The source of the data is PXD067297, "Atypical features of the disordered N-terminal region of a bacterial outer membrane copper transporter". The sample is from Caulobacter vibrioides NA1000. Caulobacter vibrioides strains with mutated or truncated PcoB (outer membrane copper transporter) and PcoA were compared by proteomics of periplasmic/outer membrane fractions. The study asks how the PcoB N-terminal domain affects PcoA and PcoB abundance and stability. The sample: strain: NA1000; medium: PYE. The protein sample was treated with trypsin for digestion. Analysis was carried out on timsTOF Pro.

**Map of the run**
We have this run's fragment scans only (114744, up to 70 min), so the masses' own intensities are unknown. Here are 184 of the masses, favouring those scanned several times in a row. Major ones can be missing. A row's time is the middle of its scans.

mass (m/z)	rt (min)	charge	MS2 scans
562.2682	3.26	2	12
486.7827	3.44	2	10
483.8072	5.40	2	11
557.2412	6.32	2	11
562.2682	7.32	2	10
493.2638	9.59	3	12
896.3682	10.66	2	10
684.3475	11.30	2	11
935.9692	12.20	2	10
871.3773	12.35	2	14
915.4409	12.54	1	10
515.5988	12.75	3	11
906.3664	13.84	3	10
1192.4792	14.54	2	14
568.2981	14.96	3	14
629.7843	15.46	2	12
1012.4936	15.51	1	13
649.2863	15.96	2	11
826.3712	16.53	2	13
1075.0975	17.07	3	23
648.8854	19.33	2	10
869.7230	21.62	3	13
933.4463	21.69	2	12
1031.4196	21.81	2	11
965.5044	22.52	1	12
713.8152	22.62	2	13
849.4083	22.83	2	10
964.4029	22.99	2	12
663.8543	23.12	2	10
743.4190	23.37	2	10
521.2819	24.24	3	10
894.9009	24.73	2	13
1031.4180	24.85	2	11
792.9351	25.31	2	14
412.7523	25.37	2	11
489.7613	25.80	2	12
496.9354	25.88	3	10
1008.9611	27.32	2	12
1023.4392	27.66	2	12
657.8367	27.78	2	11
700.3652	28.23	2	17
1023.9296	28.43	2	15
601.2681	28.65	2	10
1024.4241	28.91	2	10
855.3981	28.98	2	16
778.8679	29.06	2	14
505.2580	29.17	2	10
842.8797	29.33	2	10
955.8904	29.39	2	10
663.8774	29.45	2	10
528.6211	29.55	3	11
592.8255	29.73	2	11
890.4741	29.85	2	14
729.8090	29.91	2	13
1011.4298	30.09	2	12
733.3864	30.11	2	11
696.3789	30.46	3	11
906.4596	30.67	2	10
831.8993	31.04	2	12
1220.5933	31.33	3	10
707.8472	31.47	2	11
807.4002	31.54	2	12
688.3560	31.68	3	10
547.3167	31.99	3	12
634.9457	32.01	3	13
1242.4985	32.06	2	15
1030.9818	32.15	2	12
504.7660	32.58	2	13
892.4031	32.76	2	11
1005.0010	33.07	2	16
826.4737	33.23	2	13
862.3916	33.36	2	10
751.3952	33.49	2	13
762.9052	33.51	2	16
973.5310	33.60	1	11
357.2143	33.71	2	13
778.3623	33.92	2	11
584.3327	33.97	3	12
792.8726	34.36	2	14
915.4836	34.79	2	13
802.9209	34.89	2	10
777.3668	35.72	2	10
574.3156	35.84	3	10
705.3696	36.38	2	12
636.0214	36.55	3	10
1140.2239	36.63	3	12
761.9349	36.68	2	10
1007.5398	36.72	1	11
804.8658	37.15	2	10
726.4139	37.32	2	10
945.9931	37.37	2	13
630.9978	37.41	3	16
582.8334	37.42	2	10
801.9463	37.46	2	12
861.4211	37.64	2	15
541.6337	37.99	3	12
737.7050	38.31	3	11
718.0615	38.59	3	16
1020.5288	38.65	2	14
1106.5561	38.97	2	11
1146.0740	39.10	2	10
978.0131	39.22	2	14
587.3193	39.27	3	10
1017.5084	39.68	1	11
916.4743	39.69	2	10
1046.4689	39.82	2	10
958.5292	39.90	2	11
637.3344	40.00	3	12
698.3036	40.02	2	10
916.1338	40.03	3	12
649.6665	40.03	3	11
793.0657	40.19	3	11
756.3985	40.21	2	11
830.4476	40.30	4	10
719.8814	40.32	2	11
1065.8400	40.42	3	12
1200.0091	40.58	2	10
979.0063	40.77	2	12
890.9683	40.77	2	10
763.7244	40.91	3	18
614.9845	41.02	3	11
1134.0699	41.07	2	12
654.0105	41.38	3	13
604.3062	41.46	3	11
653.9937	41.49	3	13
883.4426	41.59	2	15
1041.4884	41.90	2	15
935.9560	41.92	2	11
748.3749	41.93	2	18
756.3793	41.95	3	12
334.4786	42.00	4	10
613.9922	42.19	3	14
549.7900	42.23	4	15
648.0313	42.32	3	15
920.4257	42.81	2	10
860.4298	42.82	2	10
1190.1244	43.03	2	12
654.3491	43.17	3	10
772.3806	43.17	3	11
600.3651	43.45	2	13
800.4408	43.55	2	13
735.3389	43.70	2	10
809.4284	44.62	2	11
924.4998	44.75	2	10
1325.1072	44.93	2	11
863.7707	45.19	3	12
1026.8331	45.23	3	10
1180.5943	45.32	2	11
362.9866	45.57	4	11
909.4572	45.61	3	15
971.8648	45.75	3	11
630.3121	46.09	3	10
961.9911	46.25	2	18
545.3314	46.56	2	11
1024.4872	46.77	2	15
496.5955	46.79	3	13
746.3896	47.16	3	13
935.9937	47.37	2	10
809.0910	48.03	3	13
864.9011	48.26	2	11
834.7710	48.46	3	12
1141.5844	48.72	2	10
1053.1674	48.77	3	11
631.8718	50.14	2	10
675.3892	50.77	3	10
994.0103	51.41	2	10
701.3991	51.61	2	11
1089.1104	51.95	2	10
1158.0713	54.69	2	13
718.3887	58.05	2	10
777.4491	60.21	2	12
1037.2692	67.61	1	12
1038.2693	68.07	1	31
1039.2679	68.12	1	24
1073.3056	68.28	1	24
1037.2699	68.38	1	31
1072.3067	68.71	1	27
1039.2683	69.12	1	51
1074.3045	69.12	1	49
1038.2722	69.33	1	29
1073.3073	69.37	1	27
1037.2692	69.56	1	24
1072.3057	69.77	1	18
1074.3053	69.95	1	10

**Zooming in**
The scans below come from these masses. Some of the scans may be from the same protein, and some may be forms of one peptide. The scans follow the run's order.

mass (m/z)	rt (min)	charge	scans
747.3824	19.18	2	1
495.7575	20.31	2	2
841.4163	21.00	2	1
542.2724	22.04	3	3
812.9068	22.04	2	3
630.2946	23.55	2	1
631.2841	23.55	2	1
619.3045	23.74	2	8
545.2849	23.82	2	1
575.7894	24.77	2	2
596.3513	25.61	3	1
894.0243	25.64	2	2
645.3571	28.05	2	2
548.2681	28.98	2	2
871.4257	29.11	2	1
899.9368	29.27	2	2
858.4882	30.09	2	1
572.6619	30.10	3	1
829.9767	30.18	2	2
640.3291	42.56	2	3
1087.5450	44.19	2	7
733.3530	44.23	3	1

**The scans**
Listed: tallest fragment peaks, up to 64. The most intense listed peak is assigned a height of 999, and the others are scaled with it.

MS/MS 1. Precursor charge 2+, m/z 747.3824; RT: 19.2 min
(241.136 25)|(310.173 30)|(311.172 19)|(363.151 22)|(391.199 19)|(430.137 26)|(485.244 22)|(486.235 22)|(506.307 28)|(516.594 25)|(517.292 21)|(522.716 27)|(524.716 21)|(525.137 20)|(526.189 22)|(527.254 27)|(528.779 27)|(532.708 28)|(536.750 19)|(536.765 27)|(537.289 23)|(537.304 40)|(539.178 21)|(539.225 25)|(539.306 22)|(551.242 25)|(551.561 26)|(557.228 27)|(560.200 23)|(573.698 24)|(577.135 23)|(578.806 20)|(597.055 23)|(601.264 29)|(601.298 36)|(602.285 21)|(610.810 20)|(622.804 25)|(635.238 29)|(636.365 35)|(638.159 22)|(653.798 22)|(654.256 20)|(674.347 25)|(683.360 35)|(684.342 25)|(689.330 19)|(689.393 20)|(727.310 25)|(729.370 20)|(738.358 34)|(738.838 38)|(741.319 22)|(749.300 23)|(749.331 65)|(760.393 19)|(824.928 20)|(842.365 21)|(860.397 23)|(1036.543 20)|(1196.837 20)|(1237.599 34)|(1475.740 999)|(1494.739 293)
Fragment matches: 310.173 [y2 +YK] | 537.304 [y5 +GGI] | 636.365 [y6 +V] | 1237.599 [y12] | 683.360 [y13++ +K] | 601.298 [b6] | 674.347 [y13-H2O++] | 527.254 [b11-H2O++]
Leading candidate: QKSDAAQEVGGIYK [0.75]; something unlisted [0.25]
Protein: SH3 domain protein (CCNA_03169, A0A0H3CAX6), if the peptide is right

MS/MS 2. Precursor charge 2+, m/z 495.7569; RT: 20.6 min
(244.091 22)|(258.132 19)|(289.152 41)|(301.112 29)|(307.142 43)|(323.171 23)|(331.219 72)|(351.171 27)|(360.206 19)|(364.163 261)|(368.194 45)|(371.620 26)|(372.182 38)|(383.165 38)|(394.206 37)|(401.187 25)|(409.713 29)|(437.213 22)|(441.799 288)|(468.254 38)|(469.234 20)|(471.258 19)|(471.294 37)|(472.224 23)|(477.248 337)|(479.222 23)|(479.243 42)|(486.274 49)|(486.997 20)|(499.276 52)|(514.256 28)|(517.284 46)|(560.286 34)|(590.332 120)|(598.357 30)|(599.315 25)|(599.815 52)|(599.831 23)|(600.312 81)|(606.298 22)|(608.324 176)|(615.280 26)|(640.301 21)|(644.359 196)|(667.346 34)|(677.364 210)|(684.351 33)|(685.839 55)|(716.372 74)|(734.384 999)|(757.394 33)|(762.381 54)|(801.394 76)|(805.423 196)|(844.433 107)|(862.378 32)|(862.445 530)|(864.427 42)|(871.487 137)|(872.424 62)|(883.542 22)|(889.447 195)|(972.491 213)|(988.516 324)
Fragment matches: 307.142 [y2 +C[Carbamidomethyl]K] | 364.163 [y3 +G] | 477.248 [y4 +I] | 590.332 [y5 +L] | 677.364 [y6 +S] | 734.384 [y7 +G] | 805.423 [y8 +A] | 862.445 [y9 +G] | 514.256 [b7] | 716.372 [y7-H2O] | 394.206 [y8-H2O++] | 844.433 [y9-H2O] | 383.165 [b6-H2O]
Leading candidate: GAGAGSLIGC[Carbamidomethyl]K [0.99]
Protein: SH3 domain protein (CCNA_03169, A0A0H3CAX6)

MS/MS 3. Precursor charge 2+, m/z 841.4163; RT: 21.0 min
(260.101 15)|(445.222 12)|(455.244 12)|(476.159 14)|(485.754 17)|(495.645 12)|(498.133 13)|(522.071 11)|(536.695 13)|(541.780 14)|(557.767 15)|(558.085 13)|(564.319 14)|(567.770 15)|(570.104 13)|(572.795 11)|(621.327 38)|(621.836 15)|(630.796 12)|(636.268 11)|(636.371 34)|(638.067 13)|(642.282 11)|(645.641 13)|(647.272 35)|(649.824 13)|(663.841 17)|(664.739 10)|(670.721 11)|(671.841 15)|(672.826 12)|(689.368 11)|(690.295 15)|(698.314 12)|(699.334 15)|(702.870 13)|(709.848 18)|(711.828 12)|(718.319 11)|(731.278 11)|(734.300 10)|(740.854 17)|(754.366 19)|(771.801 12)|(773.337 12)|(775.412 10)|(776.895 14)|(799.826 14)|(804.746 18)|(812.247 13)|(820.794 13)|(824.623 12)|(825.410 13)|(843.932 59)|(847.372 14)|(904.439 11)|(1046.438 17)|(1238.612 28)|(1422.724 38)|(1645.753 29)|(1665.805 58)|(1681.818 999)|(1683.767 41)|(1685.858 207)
Fragment matches: 636.371 [y6] | 1422.724 [y13] | 445.222 [b3 +MQK[Carbamidomethyl]] | 647.272 [b5 +SD] | 718.319 [b6 +A] | 1681.818 [p]
Leading candidate: MQK[Carbamidomethyl]SDAAQEVGGIYK [0.40]; something unlisted [0.60]
Protein: SH3 domain protein (CCNA_03169, A0A0H3CAX6), if the peptide is right

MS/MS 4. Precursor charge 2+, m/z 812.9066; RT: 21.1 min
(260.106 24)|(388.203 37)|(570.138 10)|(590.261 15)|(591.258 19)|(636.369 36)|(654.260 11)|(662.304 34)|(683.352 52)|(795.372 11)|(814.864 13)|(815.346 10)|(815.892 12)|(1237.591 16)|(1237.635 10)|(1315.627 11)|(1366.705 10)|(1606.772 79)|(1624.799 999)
Fragment matches: 636.369 [y6] | 1237.591 [y12] | 683.352 [y13++ +K] | 260.106 [b2 +MQ] | 388.203 [b3 +K] | 590.261 [b5 +SD] | 1315.627 [b13] | 1624.799 [p]
Leading candidate: MQKSDAAQEVGGIYK [0.90]
Protein: SH3 domain protein (CCNA_03169, A0A0H3CAX6)

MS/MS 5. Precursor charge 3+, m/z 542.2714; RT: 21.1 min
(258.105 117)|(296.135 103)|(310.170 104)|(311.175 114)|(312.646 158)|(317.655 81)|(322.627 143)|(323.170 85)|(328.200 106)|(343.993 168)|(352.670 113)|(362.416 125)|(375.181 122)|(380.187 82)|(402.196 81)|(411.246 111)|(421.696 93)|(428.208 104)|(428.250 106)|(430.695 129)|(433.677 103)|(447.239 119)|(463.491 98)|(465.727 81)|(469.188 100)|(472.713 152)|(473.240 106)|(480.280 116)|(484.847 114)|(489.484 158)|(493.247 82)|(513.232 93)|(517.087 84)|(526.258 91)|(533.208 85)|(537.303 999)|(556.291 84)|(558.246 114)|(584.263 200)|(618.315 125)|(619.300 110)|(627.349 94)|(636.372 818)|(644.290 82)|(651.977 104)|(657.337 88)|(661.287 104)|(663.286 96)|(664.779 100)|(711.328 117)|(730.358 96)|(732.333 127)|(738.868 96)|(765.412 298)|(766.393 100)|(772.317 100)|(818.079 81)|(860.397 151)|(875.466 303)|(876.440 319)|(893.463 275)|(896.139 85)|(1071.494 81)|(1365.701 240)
Fragment matches: 480.280 [y4] | 537.303 [y5 +G] | 636.372 [y6 +V] | 765.412 [y7 +E] | 893.463 [y8 +Q] | 447.239 [y8++] | 619.300 [y12++] | 1365.701 [y13 +K] | 661.287 [b6] | 732.333 [b7 +A] | 860.397 [b8 +Q] | 430.695 [b8++] | 875.466 [y8-H2O] | 876.440 [y8-NH3] | 738.868 [y14-NH3++] | 421.696 [b8-H2O++] | 1071.494 [b10-NH3] | 402.196 [internal KSDA]
Leading candidate: MQKSDAAQEVGGIYK [0.99]
Protein: SH3 domain protein (CCNA_03169, A0A0H3CAX6)

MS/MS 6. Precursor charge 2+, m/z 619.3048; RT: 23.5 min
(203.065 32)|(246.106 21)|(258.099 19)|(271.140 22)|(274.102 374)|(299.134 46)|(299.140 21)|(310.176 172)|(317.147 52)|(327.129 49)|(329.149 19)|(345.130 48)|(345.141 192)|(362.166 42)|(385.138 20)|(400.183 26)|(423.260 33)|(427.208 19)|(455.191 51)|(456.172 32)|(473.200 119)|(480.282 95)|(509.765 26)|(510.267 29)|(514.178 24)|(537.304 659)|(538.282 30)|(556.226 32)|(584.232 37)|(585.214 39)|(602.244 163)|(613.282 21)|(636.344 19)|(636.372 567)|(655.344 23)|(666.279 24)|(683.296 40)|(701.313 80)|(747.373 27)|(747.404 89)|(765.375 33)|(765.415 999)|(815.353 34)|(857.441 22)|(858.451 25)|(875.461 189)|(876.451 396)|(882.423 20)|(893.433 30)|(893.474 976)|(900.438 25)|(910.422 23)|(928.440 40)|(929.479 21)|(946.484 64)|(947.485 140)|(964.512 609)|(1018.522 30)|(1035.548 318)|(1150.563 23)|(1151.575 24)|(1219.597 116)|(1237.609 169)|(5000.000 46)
Against scan 5, the neutral mass is about 387.20 Da lighter. The peaks in common include scan 5's y4, y5, y6, y7 and y8. Moved by the same mass: scan 5's b7 to 345.141 (b4 here), b8 to 473.200 (b5 here).
Fragment matches: 310.176 [y2 +YK] | 423.260 [y3 +I] | 480.282 [y4 +G] | 537.304 [y5 +G] | 636.372 [y6 +V] | 765.415 [y7 +E] | 893.474 [y8 +Q] | 964.512 [y9 +A] | 1035.548 [y10 +A] | 203.065 [b2 +SD] | 274.102 [b3 +A] | 345.141 [b4 +A] | 473.200 [b5 +Q] | 602.244 [b6 +E] | 701.313 [b7 +V] | 815.353 [b9 +GG] | 928.440 [b10 +I] | 747.404 [y7-H2O] | 875.461 [y8-H2O] | 876.451 [y8-NH3] | 947.485 [y9-NH3] | 1018.522 [y10-NH3] | 509.765 [y10-NH3++] | 327.129 [b4-H2O] | 455.191 [b5-H2O] | 456.172 [b5-NH3] | 584.232 [b6-H2O] | 585.214 [b6-NH3] | 683.296 [b7-H2O] | 910.422 [b10-H2O] | 246.106 [a3] | 317.147 [a4] | 900.438 [a10] | 1237.609 [p] | 271.140 [internal AAQ] | 400.183 [internal AAQE] | 510.267 [y10-NH3++ isotope]
Leading candidate: SDAAQEVGGIYK [0.99]
Protein: SH3 domain protein (CCNA_03169, A0A0H3CAX6)

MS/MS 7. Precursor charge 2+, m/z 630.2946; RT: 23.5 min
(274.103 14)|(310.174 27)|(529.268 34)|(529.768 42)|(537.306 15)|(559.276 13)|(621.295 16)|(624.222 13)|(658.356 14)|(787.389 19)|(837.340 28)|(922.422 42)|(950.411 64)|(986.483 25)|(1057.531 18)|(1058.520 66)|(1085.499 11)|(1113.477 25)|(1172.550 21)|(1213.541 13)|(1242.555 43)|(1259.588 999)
Against scan 6, this peptide measures about 21.98 Da heavier. The peaks in common include that scan's b3, y2 and y5. Shifted by that mass: scan 6's b6 to 624.222, b9 to 837.340, b10 to 950.411, y7 to 787.389, y9 to 986.483.
Fragment matches: 310.174 [y2 +YK] | 537.306 [y5 +GGI] | 787.389 [y7 +E[Cation:Na]V] | 986.483 [y9 +AQ] | 1057.531 [y10 +A] | 529.268 [y10++] | 1172.550 [y11 +D] | 274.103 [b3 +SDA] | 624.222 [b6 +AQE[Cation:Na]] | 837.340 [b9 +VGG] | 950.411 [b10 +I] | 1113.477 [b11 +Y] | 922.422 [a10] | 621.295 [p-H2O++] | 1259.588 [p] | 529.768 [y10++ isotope]
Leading candidate: SDAAQEVGGIYK plus a sodium ion in place of a proton (+21.982 Da), site not determined [0.90]
Protein: SH3 domain protein (CCNA_03169, A0A0H3CAX6)

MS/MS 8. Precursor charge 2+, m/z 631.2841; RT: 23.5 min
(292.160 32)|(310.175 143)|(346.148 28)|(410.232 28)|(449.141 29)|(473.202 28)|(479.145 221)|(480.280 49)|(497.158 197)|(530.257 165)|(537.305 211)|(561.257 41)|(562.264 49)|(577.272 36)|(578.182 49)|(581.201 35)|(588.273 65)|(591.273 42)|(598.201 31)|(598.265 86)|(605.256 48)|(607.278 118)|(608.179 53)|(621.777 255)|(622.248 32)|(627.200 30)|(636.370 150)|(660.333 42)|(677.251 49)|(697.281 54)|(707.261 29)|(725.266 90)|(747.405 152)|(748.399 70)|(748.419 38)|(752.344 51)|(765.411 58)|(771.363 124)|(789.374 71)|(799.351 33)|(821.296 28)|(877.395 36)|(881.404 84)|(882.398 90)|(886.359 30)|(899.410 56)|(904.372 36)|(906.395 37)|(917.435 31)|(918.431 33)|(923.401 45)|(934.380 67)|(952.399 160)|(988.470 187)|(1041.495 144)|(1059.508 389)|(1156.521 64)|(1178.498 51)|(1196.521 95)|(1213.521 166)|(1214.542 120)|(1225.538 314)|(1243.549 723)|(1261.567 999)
Compared with scan 6, this peptide measures about 23.96 Da heavier. Recurring here: scan 6's b5, y2, y4, y5 and y6. Moved by the same mass: scan 6's b7 to 725.266, b10 to 952.399, y7 to 789.374, y8 to 917.435, y9 to 988.470.
Fragment matches: 310.175 [y2 +YK] | 480.280 [y4 +GI] | 537.305 [y5 +G] | 636.370 [y6 +V] | 789.374 [y7 +E[Cation:Al]] | 917.435 [y8 +Q] | 988.470 [y9 +A] | 1059.508 [y10 +A] | 530.257 [y10++] | 473.202 [b5] | 725.266 [b7 +E[Cation:Al]V] | 952.399 [b10 +GGI] | 771.363 [y7-H2O] | 899.410 [y8-H2O] | 1041.495 [y10-H2O] | 1156.521 [y11-H2O] | 707.261 [b7-H2O] | 821.296 [b9-H2O] | 934.380 [b10-H2O] | 1261.567 [p] | 918.431 [y8 isotope]
Leading candidate: SDAAQEVGGIYK and an aluminium ion in place of three protons (+23.958 Da), position not fixed by the fragments [0.90]
Protein: SH3 domain protein (CCNA_03169, A0A0H3CAX6)

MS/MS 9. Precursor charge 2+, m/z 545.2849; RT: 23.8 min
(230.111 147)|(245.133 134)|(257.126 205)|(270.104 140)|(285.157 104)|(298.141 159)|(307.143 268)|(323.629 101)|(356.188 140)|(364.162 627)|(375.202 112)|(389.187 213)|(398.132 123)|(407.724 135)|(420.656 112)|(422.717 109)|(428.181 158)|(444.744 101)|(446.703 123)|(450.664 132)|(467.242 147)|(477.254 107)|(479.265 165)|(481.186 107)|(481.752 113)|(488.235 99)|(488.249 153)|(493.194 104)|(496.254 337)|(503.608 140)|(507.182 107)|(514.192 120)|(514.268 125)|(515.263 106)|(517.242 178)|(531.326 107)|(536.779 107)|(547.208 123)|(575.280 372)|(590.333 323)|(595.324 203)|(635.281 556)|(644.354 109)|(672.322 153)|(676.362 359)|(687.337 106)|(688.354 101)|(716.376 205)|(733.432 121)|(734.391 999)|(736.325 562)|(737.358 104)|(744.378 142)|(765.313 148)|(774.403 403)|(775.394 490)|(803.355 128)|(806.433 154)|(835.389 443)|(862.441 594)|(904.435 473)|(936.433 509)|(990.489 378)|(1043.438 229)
Against scan 2, the neutral mass is about 99.06 Da heavier. Shared peaks include scan 2's y2, y3, y4, y5, y7 and y9.
Fragment matches: 307.143 [y2 +C[Carbamidomethyl]K] | 364.162 [y3 +G] | 477.254 [y4 +I] | 590.333 [y5 +L] | 734.391 [y7 +GS] | 862.441 [y9 +GA] | 467.242 [y10++ +A] | 990.489 [y11 +G] | 285.157 [b4] | 356.188 [b5 +A] | 716.376 [y7-H2O] | 422.717 [y9-H2O++] | 595.324 [b8-H2O] | 536.779 [p-NH3++]
Leading candidate: VGAGAGSLIGC[Carbamidomethyl]K [0.90]
Protein: SH3 domain protein (CCNA_03169, A0A0H3CAX6)

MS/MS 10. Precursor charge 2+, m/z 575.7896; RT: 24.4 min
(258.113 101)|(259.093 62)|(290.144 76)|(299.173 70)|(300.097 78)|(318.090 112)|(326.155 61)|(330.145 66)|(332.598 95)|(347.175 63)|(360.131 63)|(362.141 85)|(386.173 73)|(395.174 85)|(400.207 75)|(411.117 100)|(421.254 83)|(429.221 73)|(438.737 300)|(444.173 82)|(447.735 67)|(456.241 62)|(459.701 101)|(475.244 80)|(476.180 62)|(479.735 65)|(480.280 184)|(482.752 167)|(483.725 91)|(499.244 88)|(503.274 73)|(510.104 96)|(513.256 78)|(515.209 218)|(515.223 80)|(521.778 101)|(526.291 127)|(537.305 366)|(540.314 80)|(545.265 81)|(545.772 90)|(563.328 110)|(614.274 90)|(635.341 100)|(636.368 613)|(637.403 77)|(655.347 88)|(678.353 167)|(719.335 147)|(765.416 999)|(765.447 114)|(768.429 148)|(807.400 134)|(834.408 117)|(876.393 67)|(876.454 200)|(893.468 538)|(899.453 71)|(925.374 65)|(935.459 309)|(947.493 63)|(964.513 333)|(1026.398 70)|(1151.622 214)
Against scan 6, the neutral mass is about 87.03 Da lighter. Shared peaks include that scan's y4, y5, y6, y7, y8 and y9. Moved by the same mass: that scan's b4 to 258.113 (b3 here), b5 to 386.173 (b4 here), b6 to 515.209 (b5 here), b7 to 614.274 (b6 here).
Fragment matches: 480.280 [y4] | 537.305 [y5 +G] | 636.368 [y6 +V] | 765.416 [y7 +E] | 893.468 [y8 +Q] | 964.513 [y9 +A] | 482.752 [y9++] | 258.113 [b3 +DAA] | 386.173 [b4 +Q] | 515.209 [b5 +E] | 614.274 [b6 +V] | 876.454 [y8-NH3] | 947.493 [y9-NH3]
Leading candidate: DAAQEVGGIYK [0.99]
Protein: SH3 domain protein (CCNA_03169, A0A0H3CAX6)

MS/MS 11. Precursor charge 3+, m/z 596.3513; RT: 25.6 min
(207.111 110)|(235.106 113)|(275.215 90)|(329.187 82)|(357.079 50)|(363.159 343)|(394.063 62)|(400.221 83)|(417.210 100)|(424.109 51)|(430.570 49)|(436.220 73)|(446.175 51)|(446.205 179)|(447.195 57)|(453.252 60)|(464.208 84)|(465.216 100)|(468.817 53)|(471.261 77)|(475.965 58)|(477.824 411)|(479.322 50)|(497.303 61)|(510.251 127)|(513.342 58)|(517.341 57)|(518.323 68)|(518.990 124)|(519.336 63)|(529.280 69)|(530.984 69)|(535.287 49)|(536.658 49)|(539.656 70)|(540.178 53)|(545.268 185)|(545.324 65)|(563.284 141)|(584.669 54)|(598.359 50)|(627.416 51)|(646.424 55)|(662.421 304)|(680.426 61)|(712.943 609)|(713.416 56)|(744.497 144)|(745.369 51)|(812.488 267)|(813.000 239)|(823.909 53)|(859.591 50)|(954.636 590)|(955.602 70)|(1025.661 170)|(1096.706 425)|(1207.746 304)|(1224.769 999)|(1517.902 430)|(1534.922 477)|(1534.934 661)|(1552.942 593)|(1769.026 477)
Fragment matches: 517.341 [y4] | 744.497 [y6 +VK] | 954.636 [y8 +PL] | 477.824 [y8++] | 1025.661 [y9 +A] | 513.342 [y9++] | 1096.706 [y10 +A] | 1224.769 [y11 +Q] | 662.421 [y12++ +V] | 712.943 [y13++ +T] | 1552.942 [y14 +Q] | 812.488 [y15++ +A] | 235.106 [b2 +YA] | 363.159 [b3 +Q] | 464.208 [b4 +T] | 563.284 [b5 +V] | 627.416 [y5-H2O] | 468.817 [y8-H2O++] | 1207.746 [y11-NH3] | 1534.934 [y14-H2O] | 446.205 [b4-H2O] | 447.195 [b4-NH3] | 545.268 [b5-H2O] | 207.111 [a2] | 436.220 [a4] | 535.287 [a5] | 400.221 [internal AQTV]
Leading candidate: YAQTVQAAPLVKIEKK [0.99]
Protein: SH3 domain protein (CCNA_03169, A0A0H3CAX6)

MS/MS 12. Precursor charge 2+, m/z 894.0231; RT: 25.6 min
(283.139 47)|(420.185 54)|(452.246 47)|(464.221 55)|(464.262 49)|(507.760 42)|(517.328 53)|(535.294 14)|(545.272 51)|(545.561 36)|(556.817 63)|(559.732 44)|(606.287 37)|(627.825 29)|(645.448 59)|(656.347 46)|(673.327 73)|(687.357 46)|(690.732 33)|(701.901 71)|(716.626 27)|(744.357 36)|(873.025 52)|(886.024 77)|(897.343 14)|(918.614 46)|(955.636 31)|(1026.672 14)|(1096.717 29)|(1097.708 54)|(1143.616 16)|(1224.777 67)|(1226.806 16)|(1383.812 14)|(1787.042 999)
Fragment matches: 1096.717 [y10] | 1224.777 [y11 +Q] | 464.221 [b4] | 1383.812 [b13] | 545.272 [b5-H2O]
Leading candidate: YAQTVQAAPLVKIEKK [0.90]
Protein: SH3 domain protein (CCNA_03169, A0A0H3CAX6)

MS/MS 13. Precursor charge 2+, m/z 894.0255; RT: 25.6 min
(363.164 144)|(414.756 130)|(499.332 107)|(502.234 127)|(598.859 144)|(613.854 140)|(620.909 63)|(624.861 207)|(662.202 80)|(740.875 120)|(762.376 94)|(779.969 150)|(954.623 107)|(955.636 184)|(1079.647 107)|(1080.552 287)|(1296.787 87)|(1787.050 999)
Fragment matches: 954.623 [y8] | 363.164 [b3 +YAQ] | 762.376 [b7] | 499.332 [y4-H2O] | 1787.050 [p]
Leading candidate: YAQTVQAAPLVKIEKK [0.60]; something unlisted [0.40]
Protein: SH3 domain protein (CCNA_03169, A0A0H3CAX6), if the peptide is right

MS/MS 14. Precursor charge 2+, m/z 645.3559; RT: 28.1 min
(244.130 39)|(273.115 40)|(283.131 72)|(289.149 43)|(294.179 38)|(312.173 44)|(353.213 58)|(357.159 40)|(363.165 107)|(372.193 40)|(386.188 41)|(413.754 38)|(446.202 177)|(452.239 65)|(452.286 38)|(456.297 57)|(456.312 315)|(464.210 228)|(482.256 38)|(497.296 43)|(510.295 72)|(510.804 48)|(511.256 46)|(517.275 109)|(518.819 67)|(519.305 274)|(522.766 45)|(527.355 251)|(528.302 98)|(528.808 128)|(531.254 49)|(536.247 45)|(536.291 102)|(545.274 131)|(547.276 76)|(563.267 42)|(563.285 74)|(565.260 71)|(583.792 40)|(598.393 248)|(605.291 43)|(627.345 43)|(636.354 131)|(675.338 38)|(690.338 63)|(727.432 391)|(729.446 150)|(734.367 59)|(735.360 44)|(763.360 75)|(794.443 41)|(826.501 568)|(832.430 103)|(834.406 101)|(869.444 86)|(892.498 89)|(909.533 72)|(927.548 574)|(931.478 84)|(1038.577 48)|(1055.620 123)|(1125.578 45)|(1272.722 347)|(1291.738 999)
Relative to scan 11, the neutral mass is about 497.33 Da lighter. Recurring here: that scan's b3, b4 and b5. Shifted by that mass, divided by the ion's charge: scan 11's y11 to 727.432 (y7 here), y12++ to 413.754 (y8++ here), y14 to 1055.620 (y10 here).
Fragment matches: 456.312 [y4] | 527.355 [y5 +A] | 598.393 [y6 +A] | 727.432 [y7 +Q[Deamidated]] | 826.501 [y8 +V] | 413.754 [y8++] | 927.548 [y9 +T] | 1055.620 [y10 +Q] | 528.302 [y10++] | 363.165 [b3 +YAQ] | 464.210 [b4 +T] | 563.285 [b5 +V] | 763.360 [b7 +Q[Deamidated]A] | 834.406 [b8 +A] | 909.533 [y9-H2O] | 1038.577 [y10-NH3] | 519.305 [y10-H2O++] | 446.202 [b4-H2O] | 545.274 [b5-H2O] | 1125.578 [b11-H2O] | 735.360 [a7] | 636.354 [p-H2O++] | 528.808 [y10++ isotope]
Leading candidate: YAQTVQ[Deamidated]AAPLVK [0.99]
Protein: SH3 domain protein (CCNA_03169, A0A0H3CAX6)

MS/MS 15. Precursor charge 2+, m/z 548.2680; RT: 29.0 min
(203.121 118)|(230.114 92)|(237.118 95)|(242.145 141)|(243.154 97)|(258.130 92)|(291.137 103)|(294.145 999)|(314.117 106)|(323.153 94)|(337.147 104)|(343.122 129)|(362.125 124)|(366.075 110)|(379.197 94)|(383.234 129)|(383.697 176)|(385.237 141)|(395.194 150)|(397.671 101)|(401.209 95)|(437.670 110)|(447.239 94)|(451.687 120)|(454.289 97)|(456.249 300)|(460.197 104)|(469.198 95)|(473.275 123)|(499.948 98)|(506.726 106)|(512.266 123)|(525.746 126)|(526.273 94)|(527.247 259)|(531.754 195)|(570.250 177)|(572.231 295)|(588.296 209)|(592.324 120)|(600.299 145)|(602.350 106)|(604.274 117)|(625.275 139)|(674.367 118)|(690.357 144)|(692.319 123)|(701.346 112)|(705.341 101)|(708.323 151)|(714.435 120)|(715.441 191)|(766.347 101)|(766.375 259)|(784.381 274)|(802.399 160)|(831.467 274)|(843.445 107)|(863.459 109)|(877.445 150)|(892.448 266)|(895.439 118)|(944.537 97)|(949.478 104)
Fragment matches: 294.145 [y2 +FQ] | 395.194 [y3 +T] | 242.145 [b3 +LGA] | 456.249 [b5 +VD] | 600.299 [b7 +SG] | 701.346 [b8 +T] | 802.399 [b9 +T] | 949.478 [b10 +F] | 784.381 [b9-H2O]
Leading candidate: LGAVDSGTTFQ [0.99]
Protein: SH3 domain protein (CCNA_03169, A0A0H3CAX6)

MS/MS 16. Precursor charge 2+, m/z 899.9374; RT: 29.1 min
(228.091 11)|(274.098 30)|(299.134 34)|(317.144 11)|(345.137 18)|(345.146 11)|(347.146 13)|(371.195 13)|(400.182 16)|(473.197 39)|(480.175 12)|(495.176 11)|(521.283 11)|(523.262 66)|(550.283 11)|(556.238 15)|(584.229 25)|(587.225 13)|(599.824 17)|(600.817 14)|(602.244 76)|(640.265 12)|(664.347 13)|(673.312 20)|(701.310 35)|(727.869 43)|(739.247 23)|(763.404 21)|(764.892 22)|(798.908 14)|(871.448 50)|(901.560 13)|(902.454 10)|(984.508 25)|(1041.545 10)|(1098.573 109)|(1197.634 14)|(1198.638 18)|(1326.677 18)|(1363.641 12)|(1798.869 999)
Compared with scan 6, the neutral mass is about 561.27 Da heavier. Recurring here: scan 6's b3, b4, b5, b6 and b7. Shifted by that mass: that scan's y2 to 871.448 (y7 here), y3 to 984.508 (y8 here), y4 to 1041.545 (y9 here), y5 to 1098.573 (y10 here), y6 to 1197.634 (y11 here).
Fragment matches: 523.262 [y5] | 871.448 [y7 +YK[Carbamidomethyl]] | 984.508 [y8 +I] | 1041.545 [y9 +G] | 521.283 [y9++] | 1098.573 [y10 +G] | 1197.634 [y11 +V] | 1326.677 [y12 +E] | 727.869 [y13++ +Q] | 763.404 [y14++ +A] | 798.908 [y15++ +A] | 274.098 [b3 +SDA] | 345.137 [b4 +A] | 473.197 [b5 +Q] | 602.244 [b6 +E] | 701.310 [b7 +V] | 1363.641 [b13] | 584.229 [b6-H2O] | 673.312 [b13-H2O++] | 317.144 [a4] | 1798.869 [p] | 400.182 [internal AAQE] | 1198.638 [y11 isotope]
Leading candidate: SDAAQEVGGIYK[Carbamidomethyl]SGGFR [0.75]; something unlisted [0.25]
Protein: SH3 domain protein (CCNA_03169, A0A0H3CAX6), if the peptide is right

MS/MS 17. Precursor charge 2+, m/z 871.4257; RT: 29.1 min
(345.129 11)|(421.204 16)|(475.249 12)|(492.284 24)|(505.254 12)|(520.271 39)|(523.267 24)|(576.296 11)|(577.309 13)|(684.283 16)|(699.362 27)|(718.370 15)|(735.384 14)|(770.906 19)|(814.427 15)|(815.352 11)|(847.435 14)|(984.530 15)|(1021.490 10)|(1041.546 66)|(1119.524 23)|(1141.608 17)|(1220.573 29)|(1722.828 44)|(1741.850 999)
Against scan 6, this peptide measures about 504.24 Da heavier. The peaks in common include scan 6's b9. Shifted by that mass: scan 6's y2 to 814.427 (y7 here), y4 to 984.530 (y9 here), y5 to 1041.546 (y10 here).
Fragment matches: 523.267 [y5] | 814.427 [y7 +YK] | 984.530 [y9 +GI] | 1041.546 [y10 +G] | 699.362 [y13++ +QEV] | 815.352 [b9] | 505.254 [y5-H2O] | 684.283 [b7-NH3] | 1741.850 [p]
Leading candidate: SDAAQEVGGIYKSGGFR [0.90]
Protein: SH3 domain protein (CCNA_03169, A0A0H3CAX6)
Likely also present: SGLYVTSDAQAAAAAESK, charge 2, m/z 870.42; its peaks: 576.296 [y6] | 718.370 [y8] | 1119.524 [y12] | 1220.573 [y13]

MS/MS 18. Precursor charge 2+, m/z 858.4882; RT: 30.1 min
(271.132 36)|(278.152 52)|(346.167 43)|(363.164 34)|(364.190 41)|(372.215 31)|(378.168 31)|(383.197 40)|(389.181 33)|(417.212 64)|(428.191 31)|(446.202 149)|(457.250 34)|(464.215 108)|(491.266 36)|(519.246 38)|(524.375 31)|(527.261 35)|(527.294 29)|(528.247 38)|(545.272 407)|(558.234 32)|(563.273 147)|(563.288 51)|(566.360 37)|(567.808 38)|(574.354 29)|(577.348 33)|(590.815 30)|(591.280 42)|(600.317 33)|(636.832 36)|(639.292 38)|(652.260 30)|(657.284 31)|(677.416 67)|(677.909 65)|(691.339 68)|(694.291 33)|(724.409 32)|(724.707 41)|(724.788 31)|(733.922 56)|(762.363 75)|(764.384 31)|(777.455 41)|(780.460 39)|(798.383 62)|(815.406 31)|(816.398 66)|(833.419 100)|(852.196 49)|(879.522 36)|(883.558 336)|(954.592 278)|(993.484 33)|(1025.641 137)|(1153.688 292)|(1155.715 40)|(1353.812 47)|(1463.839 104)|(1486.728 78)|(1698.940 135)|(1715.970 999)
Against scan 12, the neutral mass is about 71.07 Da lighter. Recurring here: scan 12's b4. Shifted by that mass: that scan's y10 to 1025.641 (y9 here), y11 to 1153.688 (y10 here).
Fragment matches: 574.354 [y4] | 883.558 [y7 +PLV] | 954.592 [y8 +A] | 1025.641 [y9 +A] | 1153.688 [y10 +Q] | 577.348 [y10++] | 1353.812 [y12 +TV] | 677.416 [y12++] | 363.164 [b3 +YAQ] | 464.215 [b4 +T] | 563.288 [b5 +V] | 691.339 [b6 +Q] | 762.363 [b7 +A] | 833.419 [b8 +A] | 372.215 [y3-NH3] | 1463.839 [y13-H2O] | 446.202 [b4-H2O] | 545.272 [b5-H2O] | 815.406 [b8-H2O] | 816.398 [b8-NH3] | 1715.970 [p]
Leading candidate: YAQTVQAAPLVK[Carbamidomethyl]IEK [0.70]; something unlisted [0.30]
Protein: SH3 domain protein (CCNA_03169, A0A0H3CAX6), if the peptide is right

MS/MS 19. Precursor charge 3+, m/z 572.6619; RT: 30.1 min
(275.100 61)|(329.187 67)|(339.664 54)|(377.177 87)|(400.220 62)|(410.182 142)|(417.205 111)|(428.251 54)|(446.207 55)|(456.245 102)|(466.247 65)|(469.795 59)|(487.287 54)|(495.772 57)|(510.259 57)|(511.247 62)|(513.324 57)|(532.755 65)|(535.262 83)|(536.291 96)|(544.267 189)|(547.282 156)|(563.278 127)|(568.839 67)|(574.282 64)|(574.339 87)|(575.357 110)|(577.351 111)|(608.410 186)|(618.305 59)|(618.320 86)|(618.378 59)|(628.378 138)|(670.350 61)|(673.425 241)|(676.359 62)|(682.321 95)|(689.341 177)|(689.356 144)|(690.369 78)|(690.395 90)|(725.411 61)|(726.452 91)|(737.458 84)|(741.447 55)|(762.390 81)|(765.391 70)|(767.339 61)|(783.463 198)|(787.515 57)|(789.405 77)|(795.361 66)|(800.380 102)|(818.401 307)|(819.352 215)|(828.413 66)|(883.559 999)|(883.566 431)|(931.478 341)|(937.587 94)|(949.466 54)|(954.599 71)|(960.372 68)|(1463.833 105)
Fragment matches: 673.425 [y5] | 883.559 [y7 +PL] | 954.599 [y8 +A] | 513.324 [y9++ +A] | 577.351 [y10++ +Q] | 741.447 [y13++ +QTV] | 563.278 [b5] | 762.390 [b7 +QA] | 937.587 [y8-NH3] | 568.839 [y10-NH3++] | 618.378 [y11-NH3++] | 1463.833 [y13-H2O] | 446.207 [b4-H2O] | 400.220 [internal AQTV] | 428.251 [internal K[Carbamidomethyl]IE] | 608.410 [internal PLVK[Carbamidomethyl]I] | 737.458 [internal PLVK[Carbamidomethyl]IE]
Leading candidate: YAQTVQAAPLVK[Carbamidomethyl]IEK [0.30]; YAQTVQAAPLVKIEK[Carbamidomethyl] [0.05]; something unlisted [0.65]
Localization is not certain.
Protein: SH3 domain protein (CCNA_03169, A0A0H3CAX6), if the peptide is right

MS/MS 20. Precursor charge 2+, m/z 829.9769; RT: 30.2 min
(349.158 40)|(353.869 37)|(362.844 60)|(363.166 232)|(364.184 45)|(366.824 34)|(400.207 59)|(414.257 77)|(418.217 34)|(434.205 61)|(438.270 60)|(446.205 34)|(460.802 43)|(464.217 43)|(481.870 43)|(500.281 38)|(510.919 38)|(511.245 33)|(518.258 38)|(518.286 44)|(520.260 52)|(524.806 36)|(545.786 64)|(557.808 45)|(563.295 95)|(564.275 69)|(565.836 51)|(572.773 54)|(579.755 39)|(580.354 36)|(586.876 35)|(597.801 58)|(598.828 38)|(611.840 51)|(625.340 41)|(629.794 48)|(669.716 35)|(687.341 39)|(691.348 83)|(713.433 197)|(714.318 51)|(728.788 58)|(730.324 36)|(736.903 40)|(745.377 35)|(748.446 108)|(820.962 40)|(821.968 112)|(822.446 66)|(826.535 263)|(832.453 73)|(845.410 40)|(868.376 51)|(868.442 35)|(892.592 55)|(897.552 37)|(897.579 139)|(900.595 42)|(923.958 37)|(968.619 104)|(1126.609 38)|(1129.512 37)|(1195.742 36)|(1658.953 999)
Relative to scan 11, this peptide measures about 128.09 Da lighter. Recurring here: scan 11's b3 and b4. Moved by the same mass, divided by the ion's charge: scan 11's y8 to 826.535 (y7 here), y9 to 897.579 (y8 here), y10 to 968.619 (y9 here), y15++ to 748.446 (y14++ here).
Fragment matches: 826.535 [y7] | 897.579 [y8 +A] | 968.619 [y9 +A] | 1195.742 [y11 +VQ] | 748.446 [y14++ +AQT] | 363.166 [b3 +YAQ] | 464.217 [b4 +T] | 691.348 [b6 +VQ] | 446.205 [b4-H2O] | 820.962 [p-H2O++] | 1658.953 [p]
Leading candidate: YAQTVQAAPLVKIEK [0.90]
Protein: SH3 domain protein (CCNA_03169, A0A0H3CAX6)

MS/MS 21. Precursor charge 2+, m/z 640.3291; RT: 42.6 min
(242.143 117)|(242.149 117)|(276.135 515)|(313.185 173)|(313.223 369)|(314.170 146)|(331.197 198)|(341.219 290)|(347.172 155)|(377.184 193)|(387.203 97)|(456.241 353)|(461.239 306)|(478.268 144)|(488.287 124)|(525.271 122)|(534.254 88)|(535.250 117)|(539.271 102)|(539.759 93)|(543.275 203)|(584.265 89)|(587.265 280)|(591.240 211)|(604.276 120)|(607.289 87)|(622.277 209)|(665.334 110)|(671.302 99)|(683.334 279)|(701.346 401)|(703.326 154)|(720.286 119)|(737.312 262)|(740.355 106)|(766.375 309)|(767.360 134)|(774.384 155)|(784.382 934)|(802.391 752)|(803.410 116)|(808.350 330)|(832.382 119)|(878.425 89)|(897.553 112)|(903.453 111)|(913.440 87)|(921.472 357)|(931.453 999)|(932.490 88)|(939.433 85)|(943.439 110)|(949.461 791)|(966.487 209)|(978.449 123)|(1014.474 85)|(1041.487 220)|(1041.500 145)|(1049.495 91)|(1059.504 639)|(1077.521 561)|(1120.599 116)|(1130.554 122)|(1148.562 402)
Against scan 15, the neutral mass is about 184.12 Da heavier. Recurring here: that scan's b3, b5, b8, b9 and b10. Shifted by that mass: that scan's y2 to 478.268 (y4 here).
Fragment matches: 331.197 [y3 +QAL] | 478.268 [y4 +F] | 939.433 [y9] | 242.149 [b3 +LGA] | 341.219 [b4 +V] | 456.241 [b5 +D] | 543.275 [b6 +S] | 701.346 [b8 +GT] | 802.391 [b9 +T] | 949.461 [b10 +F] | 1077.521 [b11 +Q] | 1148.562 [b12 +A] | 313.185 [y3-H2O] | 314.170 [y3-NH3] | 461.239 [y4-NH3] | 525.271 [b6-H2O] | 683.334 [b8-H2O] | 784.382 [b9-H2O] | 931.453 [b10-H2O] | 1059.504 [b11-H2O] | 1130.554 [b12-H2O] | 313.223 [a4] | 921.472 [a10] | 276.135 [internal FQ] | 347.172 [internal FQA] | 377.184 [internal TFQ]
Leading candidate: LGAVDSGTTFQAL [0.99]
Protein: SH3 domain protein (CCNA_03169, A0A0H3CAX6)

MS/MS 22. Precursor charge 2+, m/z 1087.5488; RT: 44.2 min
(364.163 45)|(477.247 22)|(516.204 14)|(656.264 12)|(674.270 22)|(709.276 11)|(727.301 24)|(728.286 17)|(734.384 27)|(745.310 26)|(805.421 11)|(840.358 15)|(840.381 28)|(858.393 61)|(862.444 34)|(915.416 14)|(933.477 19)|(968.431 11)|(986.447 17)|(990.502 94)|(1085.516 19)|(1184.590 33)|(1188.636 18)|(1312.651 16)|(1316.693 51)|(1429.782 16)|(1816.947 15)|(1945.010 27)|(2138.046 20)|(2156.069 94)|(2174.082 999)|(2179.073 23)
Relative to scan 9, this peptide measures about 1084.53 Da heavier. Recurring here: scan 9's y3, y4, y7, y9 and y11.
Fragment matches: 364.163 [y3 +GC[Carbamidomethyl]K] | 477.247 [y4 +I] | 734.384 [y7 +GSL] | 805.421 [y8 +A] | 862.444 [y9 +G] | 933.477 [y10 +A] | 990.502 [y11 +G] | 1188.636 [y13 +VV] | 1316.693 [y15 +GA] | 1429.782 [y16 +I] | 1816.947 [y21] | 1945.010 [y22 +Q] | 516.204 [b5] | 674.270 [b7 +GT] | 745.310 [b8 +A] | 858.393 [b9 +I] | 915.416 [b10 +G] | 986.447 [b11 +A] | 1085.516 [b12 +V] | 1184.590 [b13 +V] | 1312.651 [b15 +GA] | 656.264 [b7-H2O] | 727.301 [b8-H2O] | 728.286 [b8-NH3] | 840.381 [b9-H2O] | 968.431 [b11-H2O] | 2174.082 [p]
Leading candidate: NDQGTGTAIGAVVGAGAGSLIGC[Carbamidomethyl]K [0.99]
Protein: SH3 domain protein (CCNA_03169, A0A0H3CAX6)

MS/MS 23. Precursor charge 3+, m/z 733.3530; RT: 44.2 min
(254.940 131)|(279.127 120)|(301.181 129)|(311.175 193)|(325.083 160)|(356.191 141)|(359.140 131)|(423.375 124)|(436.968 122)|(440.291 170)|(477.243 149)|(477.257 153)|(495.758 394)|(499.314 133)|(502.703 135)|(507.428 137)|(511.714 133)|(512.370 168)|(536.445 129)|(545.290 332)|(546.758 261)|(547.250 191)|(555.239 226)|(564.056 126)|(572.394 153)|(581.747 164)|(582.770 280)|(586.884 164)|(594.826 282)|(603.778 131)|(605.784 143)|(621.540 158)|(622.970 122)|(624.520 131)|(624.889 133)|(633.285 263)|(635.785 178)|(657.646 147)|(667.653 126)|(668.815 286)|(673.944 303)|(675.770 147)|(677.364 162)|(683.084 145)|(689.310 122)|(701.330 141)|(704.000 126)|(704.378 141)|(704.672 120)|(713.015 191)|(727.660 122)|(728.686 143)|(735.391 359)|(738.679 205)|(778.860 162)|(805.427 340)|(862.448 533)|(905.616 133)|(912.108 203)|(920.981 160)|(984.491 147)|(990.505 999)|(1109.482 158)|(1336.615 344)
Fragment matches: 677.364 [y6] | 805.427 [y8 +AG] | 862.448 [y9 +G] | 990.505 [y11 +GA] | 495.758 [y11++] | 545.290 [y12++ +V] | 594.826 [y13++ +V] | 1109.482 [b12] | 1336.615 [b15 +VGA]
Leading candidate: NDQGTGTAIGAVVGAGAGSLIGC[Carbamidomethyl]K, carrying an aluminium ion in place of three protons (+23.958 Da) at an undetermined site [0.40]; something unlisted [0.60]
Protein: SH3 domain protein (CCNA_03169, A0A0H3CAX6), if the peptide is right

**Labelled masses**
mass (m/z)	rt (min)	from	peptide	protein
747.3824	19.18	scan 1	QKSDAAQEVGGIYK (uncertain)	SH3 domain protein (A0A0H3CAX6), if the peptide is right
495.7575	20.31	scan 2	GAGAGSLIGC[Carbamidomethyl]K	SH3 domain protein (A0A0H3CAX6)
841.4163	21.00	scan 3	MQK[Carbamidomethyl]SDAAQEVGGIYK (only a guess)	SH3 domain protein (A0A0H3CAX6), if the peptide is right
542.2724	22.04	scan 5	MQKSDAAQEVGGIYK	SH3 domain protein (A0A0H3CAX6)
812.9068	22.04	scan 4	MQKSDAAQEVGGIYK	SH3 domain protein (A0A0H3CAX6)
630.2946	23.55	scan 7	SDAAQEVGGIYK + a sodium ion in place of a proton (+21.982 Da) (site open)	SH3 domain protein (A0A0H3CAX6)
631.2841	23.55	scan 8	SDAAQEVGGIYK + an aluminium ion in place of three protons (+23.958 Da) (site open)	SH3 domain protein (A0A0H3CAX6)
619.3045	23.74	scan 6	SDAAQEVGGIYK	SH3 domain protein (A0A0H3CAX6)
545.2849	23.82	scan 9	VGAGAGSLIGC[Carbamidomethyl]K	SH3 domain protein (A0A0H3CAX6)
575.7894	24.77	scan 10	DAAQEVGGIYK	SH3 domain protein (A0A0H3CAX6)
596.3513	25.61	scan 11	YAQTVQAAPLVKIEKK	SH3 domain protein (A0A0H3CAX6)
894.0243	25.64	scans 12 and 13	YAQTVQAAPLVKIEKK	SH3 domain protein (A0A0H3CAX6)
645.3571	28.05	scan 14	YAQTVQ[Deamidated]AAPLVK	SH3 domain protein (A0A0H3CAX6)
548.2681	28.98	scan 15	LGAVDSGTTFQ	SH3 domain protein (A0A0H3CAX6)
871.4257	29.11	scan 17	SDAAQEVGGIYKSGGFR	SH3 domain protein (A0A0H3CAX6)
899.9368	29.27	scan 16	SDAAQEVGGIYK[Carbamidomethyl]SGGFR (uncertain)	SH3 domain protein (A0A0H3CAX6), if the peptide is right
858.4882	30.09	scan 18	YAQTVQAAPLVK[Carbamidomethyl]IEK (uncertain)	SH3 domain protein (A0A0H3CAX6), if the peptide is right
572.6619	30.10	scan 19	YAQTVQAAPLVK[Carbamidomethyl]IEK (only a guess)	SH3 domain protein (A0A0H3CAX6), if the peptide is right
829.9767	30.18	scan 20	YAQTVQAAPLVKIEK	SH3 domain protein (A0A0H3CAX6)
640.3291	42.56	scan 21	LGAVDSGTTFQAL	SH3 domain protein (A0A0H3CAX6)
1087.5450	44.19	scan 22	NDQGTGTAIGAVVGAGAGSLIGC[Carbamidomethyl]K	SH3 domain protein (A0A0H3CAX6)
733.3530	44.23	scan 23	NDQGTGTAIGAVVGAGAGSLIGC[Carbamidomethyl]K plus an aluminium ion in place of three protons (+23.958 Da), site not determined (only a guess)	SH3 domain protein (A0A0H3CAX6), if the peptide is right

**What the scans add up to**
- Scans 2, 4, 5, 6, 7, 8, 9, 10, 11, 12, 14, 15, 17, 20, 21 and 22: 12 peptides of SH3 domain protein (CCNA_03169, A0A0H3CAX6). These scans cover residues 74-133 and 153-165 of its 194 residues. Scans 1, 3, 13, 16, 18, 19 and 23 may belong here too.